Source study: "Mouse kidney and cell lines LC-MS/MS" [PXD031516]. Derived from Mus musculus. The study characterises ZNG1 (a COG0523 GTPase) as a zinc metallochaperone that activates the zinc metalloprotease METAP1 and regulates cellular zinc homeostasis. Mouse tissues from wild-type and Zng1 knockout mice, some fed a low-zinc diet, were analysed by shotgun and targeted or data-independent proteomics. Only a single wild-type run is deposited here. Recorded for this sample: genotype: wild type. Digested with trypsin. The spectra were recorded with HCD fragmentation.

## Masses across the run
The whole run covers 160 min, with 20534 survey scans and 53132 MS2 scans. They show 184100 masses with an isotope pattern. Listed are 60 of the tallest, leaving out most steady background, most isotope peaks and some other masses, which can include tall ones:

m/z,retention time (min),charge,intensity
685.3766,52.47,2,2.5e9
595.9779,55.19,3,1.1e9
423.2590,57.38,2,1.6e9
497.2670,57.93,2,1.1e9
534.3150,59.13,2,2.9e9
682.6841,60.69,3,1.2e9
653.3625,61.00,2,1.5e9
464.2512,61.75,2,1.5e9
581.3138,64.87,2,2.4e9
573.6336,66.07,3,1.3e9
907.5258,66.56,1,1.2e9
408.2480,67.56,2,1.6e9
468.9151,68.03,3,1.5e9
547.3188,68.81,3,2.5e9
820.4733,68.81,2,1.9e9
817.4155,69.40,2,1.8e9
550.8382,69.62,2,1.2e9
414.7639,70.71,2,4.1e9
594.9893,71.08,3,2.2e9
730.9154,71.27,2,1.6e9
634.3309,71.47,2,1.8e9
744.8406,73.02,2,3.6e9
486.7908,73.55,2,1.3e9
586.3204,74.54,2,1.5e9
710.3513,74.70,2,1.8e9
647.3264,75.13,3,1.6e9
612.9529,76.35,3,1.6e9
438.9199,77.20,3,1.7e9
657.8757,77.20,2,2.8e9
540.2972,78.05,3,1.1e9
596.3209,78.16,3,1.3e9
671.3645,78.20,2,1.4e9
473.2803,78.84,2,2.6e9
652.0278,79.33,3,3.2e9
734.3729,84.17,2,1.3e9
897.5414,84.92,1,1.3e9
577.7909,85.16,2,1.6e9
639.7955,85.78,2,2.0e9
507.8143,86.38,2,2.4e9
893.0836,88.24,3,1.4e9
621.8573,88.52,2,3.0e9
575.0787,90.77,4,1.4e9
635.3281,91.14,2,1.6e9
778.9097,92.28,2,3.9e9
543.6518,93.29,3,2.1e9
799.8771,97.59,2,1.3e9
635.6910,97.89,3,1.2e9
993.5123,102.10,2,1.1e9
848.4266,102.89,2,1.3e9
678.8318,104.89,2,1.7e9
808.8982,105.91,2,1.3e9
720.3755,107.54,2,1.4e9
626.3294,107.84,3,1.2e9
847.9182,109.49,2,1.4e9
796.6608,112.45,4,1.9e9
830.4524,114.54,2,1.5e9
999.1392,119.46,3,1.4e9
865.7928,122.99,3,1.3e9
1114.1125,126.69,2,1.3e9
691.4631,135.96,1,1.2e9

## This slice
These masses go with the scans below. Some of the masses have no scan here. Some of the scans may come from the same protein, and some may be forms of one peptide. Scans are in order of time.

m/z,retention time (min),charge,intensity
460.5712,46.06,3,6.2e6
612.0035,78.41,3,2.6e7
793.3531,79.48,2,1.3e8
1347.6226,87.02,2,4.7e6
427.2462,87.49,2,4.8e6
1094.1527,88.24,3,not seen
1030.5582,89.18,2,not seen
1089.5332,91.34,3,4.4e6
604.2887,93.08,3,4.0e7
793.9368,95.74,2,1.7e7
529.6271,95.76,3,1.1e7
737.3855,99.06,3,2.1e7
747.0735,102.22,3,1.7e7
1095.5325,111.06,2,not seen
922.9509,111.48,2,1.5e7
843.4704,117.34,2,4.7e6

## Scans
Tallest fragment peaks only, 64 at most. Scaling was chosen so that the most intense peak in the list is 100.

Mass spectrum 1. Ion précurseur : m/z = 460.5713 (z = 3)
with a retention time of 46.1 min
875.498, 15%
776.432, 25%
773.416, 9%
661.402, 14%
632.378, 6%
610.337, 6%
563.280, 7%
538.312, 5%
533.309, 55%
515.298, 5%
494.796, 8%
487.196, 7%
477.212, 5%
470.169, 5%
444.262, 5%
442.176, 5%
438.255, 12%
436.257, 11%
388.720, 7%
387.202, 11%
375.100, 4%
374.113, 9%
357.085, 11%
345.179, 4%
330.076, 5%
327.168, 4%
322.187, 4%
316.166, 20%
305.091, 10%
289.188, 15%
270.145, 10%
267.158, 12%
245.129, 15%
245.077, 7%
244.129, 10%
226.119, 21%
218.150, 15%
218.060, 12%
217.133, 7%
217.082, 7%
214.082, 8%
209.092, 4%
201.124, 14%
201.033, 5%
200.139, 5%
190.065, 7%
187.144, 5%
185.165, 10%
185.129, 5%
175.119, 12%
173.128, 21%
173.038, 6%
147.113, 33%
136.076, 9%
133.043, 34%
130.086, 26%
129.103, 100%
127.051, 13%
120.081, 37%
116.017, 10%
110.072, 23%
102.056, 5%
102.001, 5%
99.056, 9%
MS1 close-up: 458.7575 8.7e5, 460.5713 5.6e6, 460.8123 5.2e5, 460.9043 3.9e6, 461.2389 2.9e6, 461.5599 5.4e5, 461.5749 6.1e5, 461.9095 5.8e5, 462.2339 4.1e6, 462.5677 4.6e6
Match: C[Carbamidomethyl]GSSLVDKPFAAK
Reliability: 99%
From: Four and a half LIM domains protein 2 (Fhl2, O70433)
Identified fragments:
- 120.081: immonium F
- 129.103: y1-18
- 130.086: y1-17
- 133.043: a1
- 147.113: y1
- 190.065: a2
- 200.139: y2-18
- 201.124: y2-17
- 217.133: internal PF-28
- 218.060: b2
- 218.150: y2
- 244.129: internal DK
- 245.129: internal PF
- 267.158: y5^2
- 289.188: y3
- 305.091: b3
- 316.166: internal PFA
- 345.179: internal GSSL
- 374.113: b4-18
- 387.202: internal PFAA
- 388.720: y7^2
- 436.257: y4
- 438.255: y8^2
- 444.262: internal KPFA
- 487.196: b5-18
- 494.796: y9^2
- 533.309: y5
- 538.312: y10^2
- 610.337: y12^2
- 661.402: y6
- 776.432: y7
- 875.498: y8

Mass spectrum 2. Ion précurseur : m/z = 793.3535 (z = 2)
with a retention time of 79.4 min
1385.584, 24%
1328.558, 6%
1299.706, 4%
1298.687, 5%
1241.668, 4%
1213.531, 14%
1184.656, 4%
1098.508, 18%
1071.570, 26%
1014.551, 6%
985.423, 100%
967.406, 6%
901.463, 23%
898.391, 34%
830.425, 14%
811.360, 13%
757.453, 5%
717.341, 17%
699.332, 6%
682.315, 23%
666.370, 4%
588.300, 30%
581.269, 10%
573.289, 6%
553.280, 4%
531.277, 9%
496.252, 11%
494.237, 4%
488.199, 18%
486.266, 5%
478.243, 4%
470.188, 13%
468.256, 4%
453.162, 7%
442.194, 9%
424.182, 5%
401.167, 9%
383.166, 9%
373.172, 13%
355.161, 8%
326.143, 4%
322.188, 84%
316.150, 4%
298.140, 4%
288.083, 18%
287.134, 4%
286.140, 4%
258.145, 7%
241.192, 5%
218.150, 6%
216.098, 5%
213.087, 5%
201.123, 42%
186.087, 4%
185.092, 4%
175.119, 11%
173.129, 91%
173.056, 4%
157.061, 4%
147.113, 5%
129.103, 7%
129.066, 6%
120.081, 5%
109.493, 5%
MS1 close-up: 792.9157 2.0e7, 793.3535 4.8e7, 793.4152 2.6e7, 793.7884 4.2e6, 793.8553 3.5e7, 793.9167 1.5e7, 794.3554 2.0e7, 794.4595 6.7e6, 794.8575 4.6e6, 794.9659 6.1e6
Match: SLGDDISSETSGDFR
Reliability: 99%
From: Annexin A3 (Anxa3, O35639)
Identified fragments:
- 120.081: immonium F
- 173.056: internal GD
- 173.129: a2
- 175.119: y1
- 201.123: b2
- 258.145: b3
- 286.140: internal LGD
- 288.083: internal GDD
- 298.140: internal DIS-18
- 316.150: internal DIS
- 322.188: y2
- 355.161: b4-18
- 373.172: b4
- 401.167: internal LGDD
- 470.188: b5-18
- 488.199: b5
- 494.237: y4
- 581.269: y5
- 682.315: y6
- 811.360: y7
- 898.391: y8
- 967.406: y9-18
- 985.423: y9
- 1098.508: y10
- 1213.531: y11
- 1328.558: y12
- 1385.584: y13

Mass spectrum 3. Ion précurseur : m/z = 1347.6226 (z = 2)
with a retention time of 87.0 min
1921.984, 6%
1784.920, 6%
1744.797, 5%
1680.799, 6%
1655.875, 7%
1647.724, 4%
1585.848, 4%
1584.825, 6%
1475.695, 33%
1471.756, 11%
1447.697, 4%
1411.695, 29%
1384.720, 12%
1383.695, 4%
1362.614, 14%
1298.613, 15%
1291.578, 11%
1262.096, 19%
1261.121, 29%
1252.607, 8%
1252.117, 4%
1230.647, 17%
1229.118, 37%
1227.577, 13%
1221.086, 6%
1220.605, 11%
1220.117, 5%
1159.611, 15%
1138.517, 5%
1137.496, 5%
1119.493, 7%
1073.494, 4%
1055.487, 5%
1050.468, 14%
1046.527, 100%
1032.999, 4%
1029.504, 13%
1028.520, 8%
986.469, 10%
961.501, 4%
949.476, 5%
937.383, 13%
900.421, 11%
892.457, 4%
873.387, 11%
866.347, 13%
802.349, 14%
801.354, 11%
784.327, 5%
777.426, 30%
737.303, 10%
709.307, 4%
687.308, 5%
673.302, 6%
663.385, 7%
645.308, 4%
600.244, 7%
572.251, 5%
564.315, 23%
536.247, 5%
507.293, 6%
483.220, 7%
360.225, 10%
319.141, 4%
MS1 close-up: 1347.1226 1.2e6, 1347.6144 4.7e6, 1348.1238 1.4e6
Match: unknown

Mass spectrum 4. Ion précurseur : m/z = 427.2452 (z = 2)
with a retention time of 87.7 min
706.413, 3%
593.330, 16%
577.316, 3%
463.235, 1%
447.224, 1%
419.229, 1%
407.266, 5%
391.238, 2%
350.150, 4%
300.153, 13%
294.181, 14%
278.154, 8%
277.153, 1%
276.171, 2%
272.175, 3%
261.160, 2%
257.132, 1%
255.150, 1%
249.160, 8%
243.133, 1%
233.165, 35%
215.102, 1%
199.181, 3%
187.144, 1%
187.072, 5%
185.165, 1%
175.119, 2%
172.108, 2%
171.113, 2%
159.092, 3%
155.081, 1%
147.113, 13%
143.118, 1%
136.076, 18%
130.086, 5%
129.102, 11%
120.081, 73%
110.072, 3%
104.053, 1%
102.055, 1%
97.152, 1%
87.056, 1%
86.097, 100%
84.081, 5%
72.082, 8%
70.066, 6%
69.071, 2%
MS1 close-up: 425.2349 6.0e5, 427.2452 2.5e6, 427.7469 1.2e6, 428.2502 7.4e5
Match: no peptide assigned

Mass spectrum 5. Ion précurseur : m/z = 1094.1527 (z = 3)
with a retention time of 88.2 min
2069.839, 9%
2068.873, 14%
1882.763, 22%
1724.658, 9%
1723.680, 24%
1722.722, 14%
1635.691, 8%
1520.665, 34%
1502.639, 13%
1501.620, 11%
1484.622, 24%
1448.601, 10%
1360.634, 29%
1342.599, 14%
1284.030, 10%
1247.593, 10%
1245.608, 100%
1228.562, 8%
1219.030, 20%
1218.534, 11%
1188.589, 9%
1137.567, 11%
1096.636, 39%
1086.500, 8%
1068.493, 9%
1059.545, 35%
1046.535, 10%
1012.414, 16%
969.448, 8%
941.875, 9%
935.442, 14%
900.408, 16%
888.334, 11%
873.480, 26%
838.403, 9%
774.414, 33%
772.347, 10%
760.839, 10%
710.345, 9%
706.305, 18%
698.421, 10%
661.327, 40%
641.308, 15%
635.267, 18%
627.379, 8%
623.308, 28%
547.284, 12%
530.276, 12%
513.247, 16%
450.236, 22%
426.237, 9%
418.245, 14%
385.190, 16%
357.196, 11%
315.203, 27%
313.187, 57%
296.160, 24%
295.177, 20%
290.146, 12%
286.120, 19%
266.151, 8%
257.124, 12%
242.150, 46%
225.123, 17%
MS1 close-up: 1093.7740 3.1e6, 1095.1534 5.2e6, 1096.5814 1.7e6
Match: QLAPGMVQQMQSVC[Carbamidomethyl]SDC[Carbamidomethyl]N[Deamidated]GEGEVINEKDR
Reliability: 99%
From: DnaJ homolog subfamily A member 2 (Dnaja2, Q9QYJ0)
Identified fragments:
- 225.123: b2-17
- 242.150: b2
- 257.124: internal QQ
- 286.120: internal PGM
- 290.146: y2
- 295.177: b3-18
- 296.160: b3-17
- 313.187: b3
- 385.190: internal PGMV
- 418.245: y3
- 450.236: b5-17
- 513.247: internal PGMVQ
- 530.276: y9^2
- 547.284: y4
- 623.308: y11^2
- 641.308: internal PGMVQQ
- 661.327: y5
- 760.839: y13^2
- 774.414: y6
- 873.480: y7
- 941.875: y16^2
- 1059.545: y9
- 1188.589: y10
- 1245.608: y11
- 1284.030: y22-17^2
- 1360.634: y12
- 1484.622: y26^2
- 1520.665: y13
- 1635.691: y14
- 1722.722: y15
- 1882.763: y16
- 2068.873: y18

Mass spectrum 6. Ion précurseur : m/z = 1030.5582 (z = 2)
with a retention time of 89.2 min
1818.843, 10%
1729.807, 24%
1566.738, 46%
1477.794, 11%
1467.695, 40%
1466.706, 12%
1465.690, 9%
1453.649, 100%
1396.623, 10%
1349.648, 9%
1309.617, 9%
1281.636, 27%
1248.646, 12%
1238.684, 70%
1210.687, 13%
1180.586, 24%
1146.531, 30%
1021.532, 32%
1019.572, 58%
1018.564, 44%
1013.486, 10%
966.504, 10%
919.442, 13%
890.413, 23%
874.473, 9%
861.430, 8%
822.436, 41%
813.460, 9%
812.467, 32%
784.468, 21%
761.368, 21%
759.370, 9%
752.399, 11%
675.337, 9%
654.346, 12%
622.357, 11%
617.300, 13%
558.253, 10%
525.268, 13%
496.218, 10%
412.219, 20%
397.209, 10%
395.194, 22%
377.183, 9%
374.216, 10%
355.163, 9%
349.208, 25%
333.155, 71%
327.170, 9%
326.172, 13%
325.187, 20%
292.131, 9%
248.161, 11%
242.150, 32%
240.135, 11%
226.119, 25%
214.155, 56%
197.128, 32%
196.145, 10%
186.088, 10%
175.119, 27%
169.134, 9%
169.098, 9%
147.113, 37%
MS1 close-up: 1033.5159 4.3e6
Match: RGIPSTSIPSLEPAASFTTK
Reliability: 90%
From: Phosphatase and actin regulator 4 (Phactr4, Q501J7)
Identified fragments:
- 147.113: y1
- 240.135: internal PAA
- 248.161: y2
- 349.208: y3
- 377.183: internal AASF
- 654.346: y6
- 784.468: a8
- 812.467: b8
- 822.436: y8
- 1210.687: a12
- 1238.684: b12
- 1248.646: y12
- 1477.794: b15
Probable second peptide in the scan: NAFYIGSYQQC[Carbamidomethyl]INEAQR (2+), giving y1 175.119, b2 186.088, b3 333.155, y3 374.216, b4 496.218, y5 617.300, y7 890.413, y9 1146.531, y11 1396.623, y12 1453.649, y13 1566.738, y14 1729.807

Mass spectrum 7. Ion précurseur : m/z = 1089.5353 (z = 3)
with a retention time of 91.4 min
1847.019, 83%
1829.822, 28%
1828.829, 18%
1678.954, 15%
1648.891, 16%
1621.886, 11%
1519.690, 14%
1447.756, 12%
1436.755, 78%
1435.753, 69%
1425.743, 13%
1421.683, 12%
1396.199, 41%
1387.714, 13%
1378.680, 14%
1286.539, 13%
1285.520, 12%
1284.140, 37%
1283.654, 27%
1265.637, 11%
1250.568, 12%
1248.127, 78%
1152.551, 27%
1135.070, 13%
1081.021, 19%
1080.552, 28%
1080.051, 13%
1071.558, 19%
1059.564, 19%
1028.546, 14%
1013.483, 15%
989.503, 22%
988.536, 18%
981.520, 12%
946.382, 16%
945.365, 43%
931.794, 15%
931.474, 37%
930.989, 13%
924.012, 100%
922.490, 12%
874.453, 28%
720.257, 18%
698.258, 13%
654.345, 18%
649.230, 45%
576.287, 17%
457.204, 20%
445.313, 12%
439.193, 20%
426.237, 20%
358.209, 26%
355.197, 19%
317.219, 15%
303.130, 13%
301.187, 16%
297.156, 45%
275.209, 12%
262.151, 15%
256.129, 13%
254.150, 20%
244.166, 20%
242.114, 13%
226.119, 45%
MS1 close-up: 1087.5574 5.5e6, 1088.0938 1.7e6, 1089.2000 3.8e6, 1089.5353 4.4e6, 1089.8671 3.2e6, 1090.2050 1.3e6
Match: SQSTAPQAPEC[Carbamidomethyl]FDPAGPAGLVRPTSGLSQGPGK picked at isotope +1
Reliability: 90%
From: Histone-lysine N-methyltransferase EHMT1 (Ehmt1, Q5DW34)
Identified fragments:
- 226.119: internal PAG
- 297.156: internal APQ
- 301.187: y3
- 303.130: b3
- 358.209: y4
- 457.204: b5-18
- 649.230: internal PEC[Carbamidomethyl]FD
- 924.012: y20^2
- 931.474: y10
- 981.520: y21^2
- 1028.546: y11
- 1135.070: y23^2
- 1248.127: y25^2
- 1283.654: y26^2
- 1286.539: b12-18
- 1396.199: y28^2
- 1621.886: y17
- 1678.954: y18
- 1847.019: y20

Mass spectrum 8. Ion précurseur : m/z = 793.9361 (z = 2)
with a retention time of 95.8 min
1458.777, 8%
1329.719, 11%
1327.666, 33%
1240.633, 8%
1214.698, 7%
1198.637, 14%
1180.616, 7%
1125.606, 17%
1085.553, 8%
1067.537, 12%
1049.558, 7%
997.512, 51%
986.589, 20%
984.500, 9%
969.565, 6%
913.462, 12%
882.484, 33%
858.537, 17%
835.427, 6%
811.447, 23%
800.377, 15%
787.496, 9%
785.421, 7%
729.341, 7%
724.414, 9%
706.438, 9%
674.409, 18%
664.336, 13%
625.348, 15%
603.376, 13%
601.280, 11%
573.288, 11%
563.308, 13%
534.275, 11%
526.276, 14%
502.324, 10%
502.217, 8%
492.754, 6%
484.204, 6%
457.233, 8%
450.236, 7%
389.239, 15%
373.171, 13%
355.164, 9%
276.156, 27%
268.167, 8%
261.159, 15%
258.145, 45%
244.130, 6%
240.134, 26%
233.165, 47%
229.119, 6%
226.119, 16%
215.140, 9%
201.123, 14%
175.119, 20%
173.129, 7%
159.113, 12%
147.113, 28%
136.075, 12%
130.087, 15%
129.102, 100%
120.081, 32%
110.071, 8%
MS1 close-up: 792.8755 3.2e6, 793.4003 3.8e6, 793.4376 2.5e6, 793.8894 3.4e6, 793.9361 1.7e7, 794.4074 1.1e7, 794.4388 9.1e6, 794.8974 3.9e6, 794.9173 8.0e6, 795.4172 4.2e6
Match: KEDEVQAIATLIEK
Reliability: 99%
From: Coiled-coil domain-containing protein 43 (Ccdc43, Q9CR29)
Identified fragments:
- 129.102: y1-18
- 130.087: y1-17
- 147.113: y1
- 201.123: internal EV-28
- 215.140: internal TL
- 229.119: internal EV
- 240.134: b2-18
- 258.145: b2
- 276.156: y2
- 355.164: b3-18
- 373.171: b3
- 389.239: y3
- 457.233: b8^2
- 484.204: b4-18
- 492.754: b9^2
- 502.217: b4
- 502.324: y4
- 534.275: b10-18^2
- 573.288: a5
- 601.280: b5
- 603.376: y5
- 674.409: y6
- 729.341: b6
- 785.421: p-17^2
- 787.496: y7
- 800.377: b7
- 858.537: y8
- 913.462: b8
- 969.565: y9-17
- 984.500: b9
- 986.589: y9
- 1067.537: b10-18
- 1085.553: b10
- 1180.616: b11-18
- 1198.637: b11
- 1214.698: y11
- 1329.719: y12
- 1458.777: y13
Probable second peptide in the scan: FISDKDASVVGFFR (2+), giving y1 175.119, b2 261.159, y4 526.276, y5 625.348, y6 724.414, y7 811.447, y8 882.484, y9 997.512, y10 1125.606, y11 1240.633, y12 1327.666

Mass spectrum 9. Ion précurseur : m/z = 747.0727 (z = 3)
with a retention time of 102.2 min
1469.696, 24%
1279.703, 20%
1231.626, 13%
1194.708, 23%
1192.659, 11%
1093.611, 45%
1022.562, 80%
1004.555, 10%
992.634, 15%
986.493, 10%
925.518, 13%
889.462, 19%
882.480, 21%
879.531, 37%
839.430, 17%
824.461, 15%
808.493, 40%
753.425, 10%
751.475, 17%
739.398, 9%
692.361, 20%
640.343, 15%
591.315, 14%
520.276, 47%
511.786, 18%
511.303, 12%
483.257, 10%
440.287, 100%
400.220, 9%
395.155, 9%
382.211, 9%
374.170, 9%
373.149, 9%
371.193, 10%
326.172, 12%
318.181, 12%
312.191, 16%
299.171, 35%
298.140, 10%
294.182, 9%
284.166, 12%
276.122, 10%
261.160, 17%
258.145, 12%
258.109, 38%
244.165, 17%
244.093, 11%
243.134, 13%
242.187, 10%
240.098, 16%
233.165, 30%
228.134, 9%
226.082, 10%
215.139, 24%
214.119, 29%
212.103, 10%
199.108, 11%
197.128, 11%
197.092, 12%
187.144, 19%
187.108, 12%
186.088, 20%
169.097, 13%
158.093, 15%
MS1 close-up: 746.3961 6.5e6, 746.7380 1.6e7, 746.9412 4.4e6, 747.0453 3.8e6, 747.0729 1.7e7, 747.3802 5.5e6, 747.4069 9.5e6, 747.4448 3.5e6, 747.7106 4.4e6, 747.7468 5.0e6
Match: no peptide assigned

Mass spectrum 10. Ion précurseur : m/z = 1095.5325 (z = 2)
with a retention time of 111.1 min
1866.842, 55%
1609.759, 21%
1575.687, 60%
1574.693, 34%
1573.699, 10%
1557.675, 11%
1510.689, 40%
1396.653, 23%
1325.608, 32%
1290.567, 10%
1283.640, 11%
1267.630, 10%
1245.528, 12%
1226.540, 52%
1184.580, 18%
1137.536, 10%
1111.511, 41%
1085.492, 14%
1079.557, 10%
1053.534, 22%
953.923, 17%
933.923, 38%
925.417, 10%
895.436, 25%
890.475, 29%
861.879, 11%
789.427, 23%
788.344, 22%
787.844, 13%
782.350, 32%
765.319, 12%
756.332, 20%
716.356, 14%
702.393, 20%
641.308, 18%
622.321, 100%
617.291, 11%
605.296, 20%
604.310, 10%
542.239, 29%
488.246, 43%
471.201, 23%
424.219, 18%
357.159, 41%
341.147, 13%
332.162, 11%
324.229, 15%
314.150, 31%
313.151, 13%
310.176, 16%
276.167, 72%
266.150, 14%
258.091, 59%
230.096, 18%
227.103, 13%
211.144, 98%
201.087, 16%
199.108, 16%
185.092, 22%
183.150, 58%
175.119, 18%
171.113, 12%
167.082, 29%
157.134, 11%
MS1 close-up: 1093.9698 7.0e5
Match: IPIPC[Carbamidomethyl]VNAVDSELC[Carbamidomethyl]PTNYK
Reliability: 99%
From: Histone-lysine N-methyltransferase EHMT1 (Ehmt1, Q5DW34)
Identified fragments:
- 171.113: internal AV
- 183.150: a2
- 199.108: internal PT
- 211.144: b2
- 230.096: internal PC[Carbamidomethyl]-28
- 258.091: internal PC[Carbamidomethyl]
- 310.176: y2
- 313.151: internal PTN
- 324.229: b3
- 357.159: internal PC[Carbamidomethyl]V
- 424.219: y3
- 471.201: internal PC[Carbamidomethyl]VN
- 542.239: internal PC[Carbamidomethyl]VNA
- 604.310: y5-18
- 605.296: y5-17
- 622.321: y5
- 641.308: internal PC[Carbamidomethyl]VNAV
- 765.319: y6-17
- 782.350: y6
- 895.436: y7
- 925.417: y16-17^2
- 933.923: y16^2
- 1079.557: b10
- 1111.511: y9
- 1226.540: y10
- 1325.608: y11
- 1396.653: y12
- 1510.689: y13
- 1609.759: y14
- 1866.842: y16

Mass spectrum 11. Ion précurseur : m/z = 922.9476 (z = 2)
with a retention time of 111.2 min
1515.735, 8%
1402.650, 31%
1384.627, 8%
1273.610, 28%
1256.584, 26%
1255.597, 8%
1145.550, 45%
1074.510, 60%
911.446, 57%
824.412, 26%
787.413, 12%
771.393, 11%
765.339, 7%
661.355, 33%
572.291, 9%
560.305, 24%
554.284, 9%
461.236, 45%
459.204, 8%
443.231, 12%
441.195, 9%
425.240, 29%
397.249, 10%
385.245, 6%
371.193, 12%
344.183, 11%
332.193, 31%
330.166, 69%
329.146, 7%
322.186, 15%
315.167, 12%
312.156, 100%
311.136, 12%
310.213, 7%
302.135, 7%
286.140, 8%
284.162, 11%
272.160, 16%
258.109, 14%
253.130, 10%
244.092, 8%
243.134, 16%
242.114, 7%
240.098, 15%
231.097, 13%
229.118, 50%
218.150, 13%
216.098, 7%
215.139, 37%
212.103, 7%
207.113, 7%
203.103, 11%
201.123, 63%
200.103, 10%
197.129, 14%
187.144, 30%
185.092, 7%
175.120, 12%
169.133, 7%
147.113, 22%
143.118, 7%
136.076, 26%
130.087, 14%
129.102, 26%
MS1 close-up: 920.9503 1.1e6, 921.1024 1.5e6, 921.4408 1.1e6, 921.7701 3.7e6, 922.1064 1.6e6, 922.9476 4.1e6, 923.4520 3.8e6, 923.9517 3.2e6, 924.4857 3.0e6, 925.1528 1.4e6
Match: DLTLEQAYSYTVENAK
Reliability: 99%
From: Tryptophan--tRNA ligase, cytoplasmic (Wars1, P32921)
Identified fragments:
- 129.102: y1-18
- 130.087: y1-17
- 136.076: immonium Y
- 147.113: y1
- 187.144: internal LT-28
- 197.129: internal LT-18
- 200.103: internal QA
- 201.123: a2
- 215.139: internal LT
- 216.098: internal EN-28
- 218.150: y2
- 229.118: b2
- 240.098: internal EQ-18
- 243.134: internal LE
- 244.092: internal EN
- 258.109: internal EQ
- 311.136: internal EQA-18
- 312.156: b3-18
- 315.167: y3-17
- 329.146: internal EQA
- 330.166: b3
- 332.193: y3
- 344.183: internal TLE
- 371.193: internal LEQ
- 425.240: b4-18
- 461.236: y4
- 554.284: b5-18
- 560.305: y5
- 572.291: b5
- 661.355: y6
- 771.393: b7
- 824.412: y7
- 911.446: y8
- 1074.510: y9
- 1145.550: y10
- 1255.597: y11-18
- 1256.584: y11-17
- 1273.610: y11
- 1402.650: y12
- 1515.735: y13

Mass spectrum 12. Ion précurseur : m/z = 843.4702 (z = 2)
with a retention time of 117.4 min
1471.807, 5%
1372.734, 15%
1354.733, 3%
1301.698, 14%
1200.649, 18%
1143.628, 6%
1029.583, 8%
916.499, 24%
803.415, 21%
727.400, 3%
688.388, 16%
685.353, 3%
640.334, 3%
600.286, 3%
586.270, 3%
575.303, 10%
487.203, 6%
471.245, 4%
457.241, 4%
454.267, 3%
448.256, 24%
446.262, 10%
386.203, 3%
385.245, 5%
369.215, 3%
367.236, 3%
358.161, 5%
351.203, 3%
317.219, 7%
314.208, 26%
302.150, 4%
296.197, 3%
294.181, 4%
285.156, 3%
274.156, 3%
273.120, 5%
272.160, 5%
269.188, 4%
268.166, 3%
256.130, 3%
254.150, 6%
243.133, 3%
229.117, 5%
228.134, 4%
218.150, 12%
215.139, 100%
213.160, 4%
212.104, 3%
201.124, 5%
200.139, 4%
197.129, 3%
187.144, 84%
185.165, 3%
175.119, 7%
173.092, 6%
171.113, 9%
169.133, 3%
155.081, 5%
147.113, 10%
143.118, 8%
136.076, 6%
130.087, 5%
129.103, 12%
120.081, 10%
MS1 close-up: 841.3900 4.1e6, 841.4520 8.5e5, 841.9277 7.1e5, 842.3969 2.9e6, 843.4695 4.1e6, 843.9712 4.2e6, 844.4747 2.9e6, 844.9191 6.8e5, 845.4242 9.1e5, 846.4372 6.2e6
Match: TLVATGNLLDLEEVAK
Reliability: 99%
From: Low density lipoprotein receptor adapter protein 1 (Ldlrap1, Q8C142)
Identified fragments:
- 129.103: y1-18
- 130.087: y1-17
- 143.118: internal VA-28
- 147.113: y1
- 155.081: internal AT-18
- 171.113: internal VA
- 173.092: internal AT
- 185.165: internal LV-28
- 187.144: a2
- 197.129: b2-18
- 200.139: y2-18
- 201.124: y2-17
- 213.160: internal LV
- 215.139: b2
- 218.150: y2
- 228.134: internal NL
- 229.117: internal LD
- 243.133: internal LE
- 254.150: internal VAT-18
- 272.160: internal VAT
- 273.120: internal TGN
- 285.156: internal GNL
- 296.197: b3-18
- 314.208: b3
- 317.219: y3
- 358.161: internal DLE
- 367.236: b4-18
- 385.245: b4
- 386.203: internal TGNL
- 446.262: y4
- 471.245: internal LDLE
- 487.203: internal DLEE
- 575.303: y5
- 640.334: b7-17
- 688.388: y6
- 727.400: y14-18^2
- 803.415: y7
- 916.499: y8
- 1029.583: y9
- 1143.628: y10
- 1200.649: y11
- 1301.698: y12
- 1354.733: y13-18
- 1372.734: y13
- 1471.807: y14

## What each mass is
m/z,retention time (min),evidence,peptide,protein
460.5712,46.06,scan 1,C[Carbamidomethyl]GSSLVDKPFAAK,Fhl2
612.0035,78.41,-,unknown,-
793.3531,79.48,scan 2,SLGDDISSETSGDFR,Anxa3
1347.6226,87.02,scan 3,unknown,-
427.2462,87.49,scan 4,unknown,-
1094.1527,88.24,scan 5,QLAPGMVQQMQSVC[Carbamidomethyl]SDC[Carbamidomethyl]N[Deamidated]GEGEVINEKDR,Dnaja2
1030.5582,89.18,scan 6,RGIPSTSIPSLEPAASFTTK,Phactr4
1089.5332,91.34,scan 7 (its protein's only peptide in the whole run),SQSTAPQAPEC[Carbamidomethyl]FDPAGPAGLVRPTSGLSQGPGK picked at isotope +1,Ehmt1 (rests on one peptide)
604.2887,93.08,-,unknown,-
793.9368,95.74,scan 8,KEDEVQAIATLIEK,Ccdc43
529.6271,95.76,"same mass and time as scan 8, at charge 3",KEDEVQAIATLIEK,Ccdc43
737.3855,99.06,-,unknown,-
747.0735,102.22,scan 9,unknown,-
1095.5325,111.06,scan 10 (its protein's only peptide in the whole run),IPIPC[Carbamidomethyl]VNAVDSELC[Carbamidomethyl]PTNYK,Ehmt1 (rests on one peptide)
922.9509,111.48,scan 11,DLTLEQAYSYTVENAK,Wars1
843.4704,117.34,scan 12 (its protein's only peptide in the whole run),TLVATGNLLDLEEVAK,Ldlrap1 (rests on one peptide)

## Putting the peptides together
- Scans 7 and 10: 2 peptides of Histone-lysine N-methyltransferase EHMT1 (Ehmt1, Q5DW34). These scans cover residues 683-715 and 1019-1037 of its 1296 residues.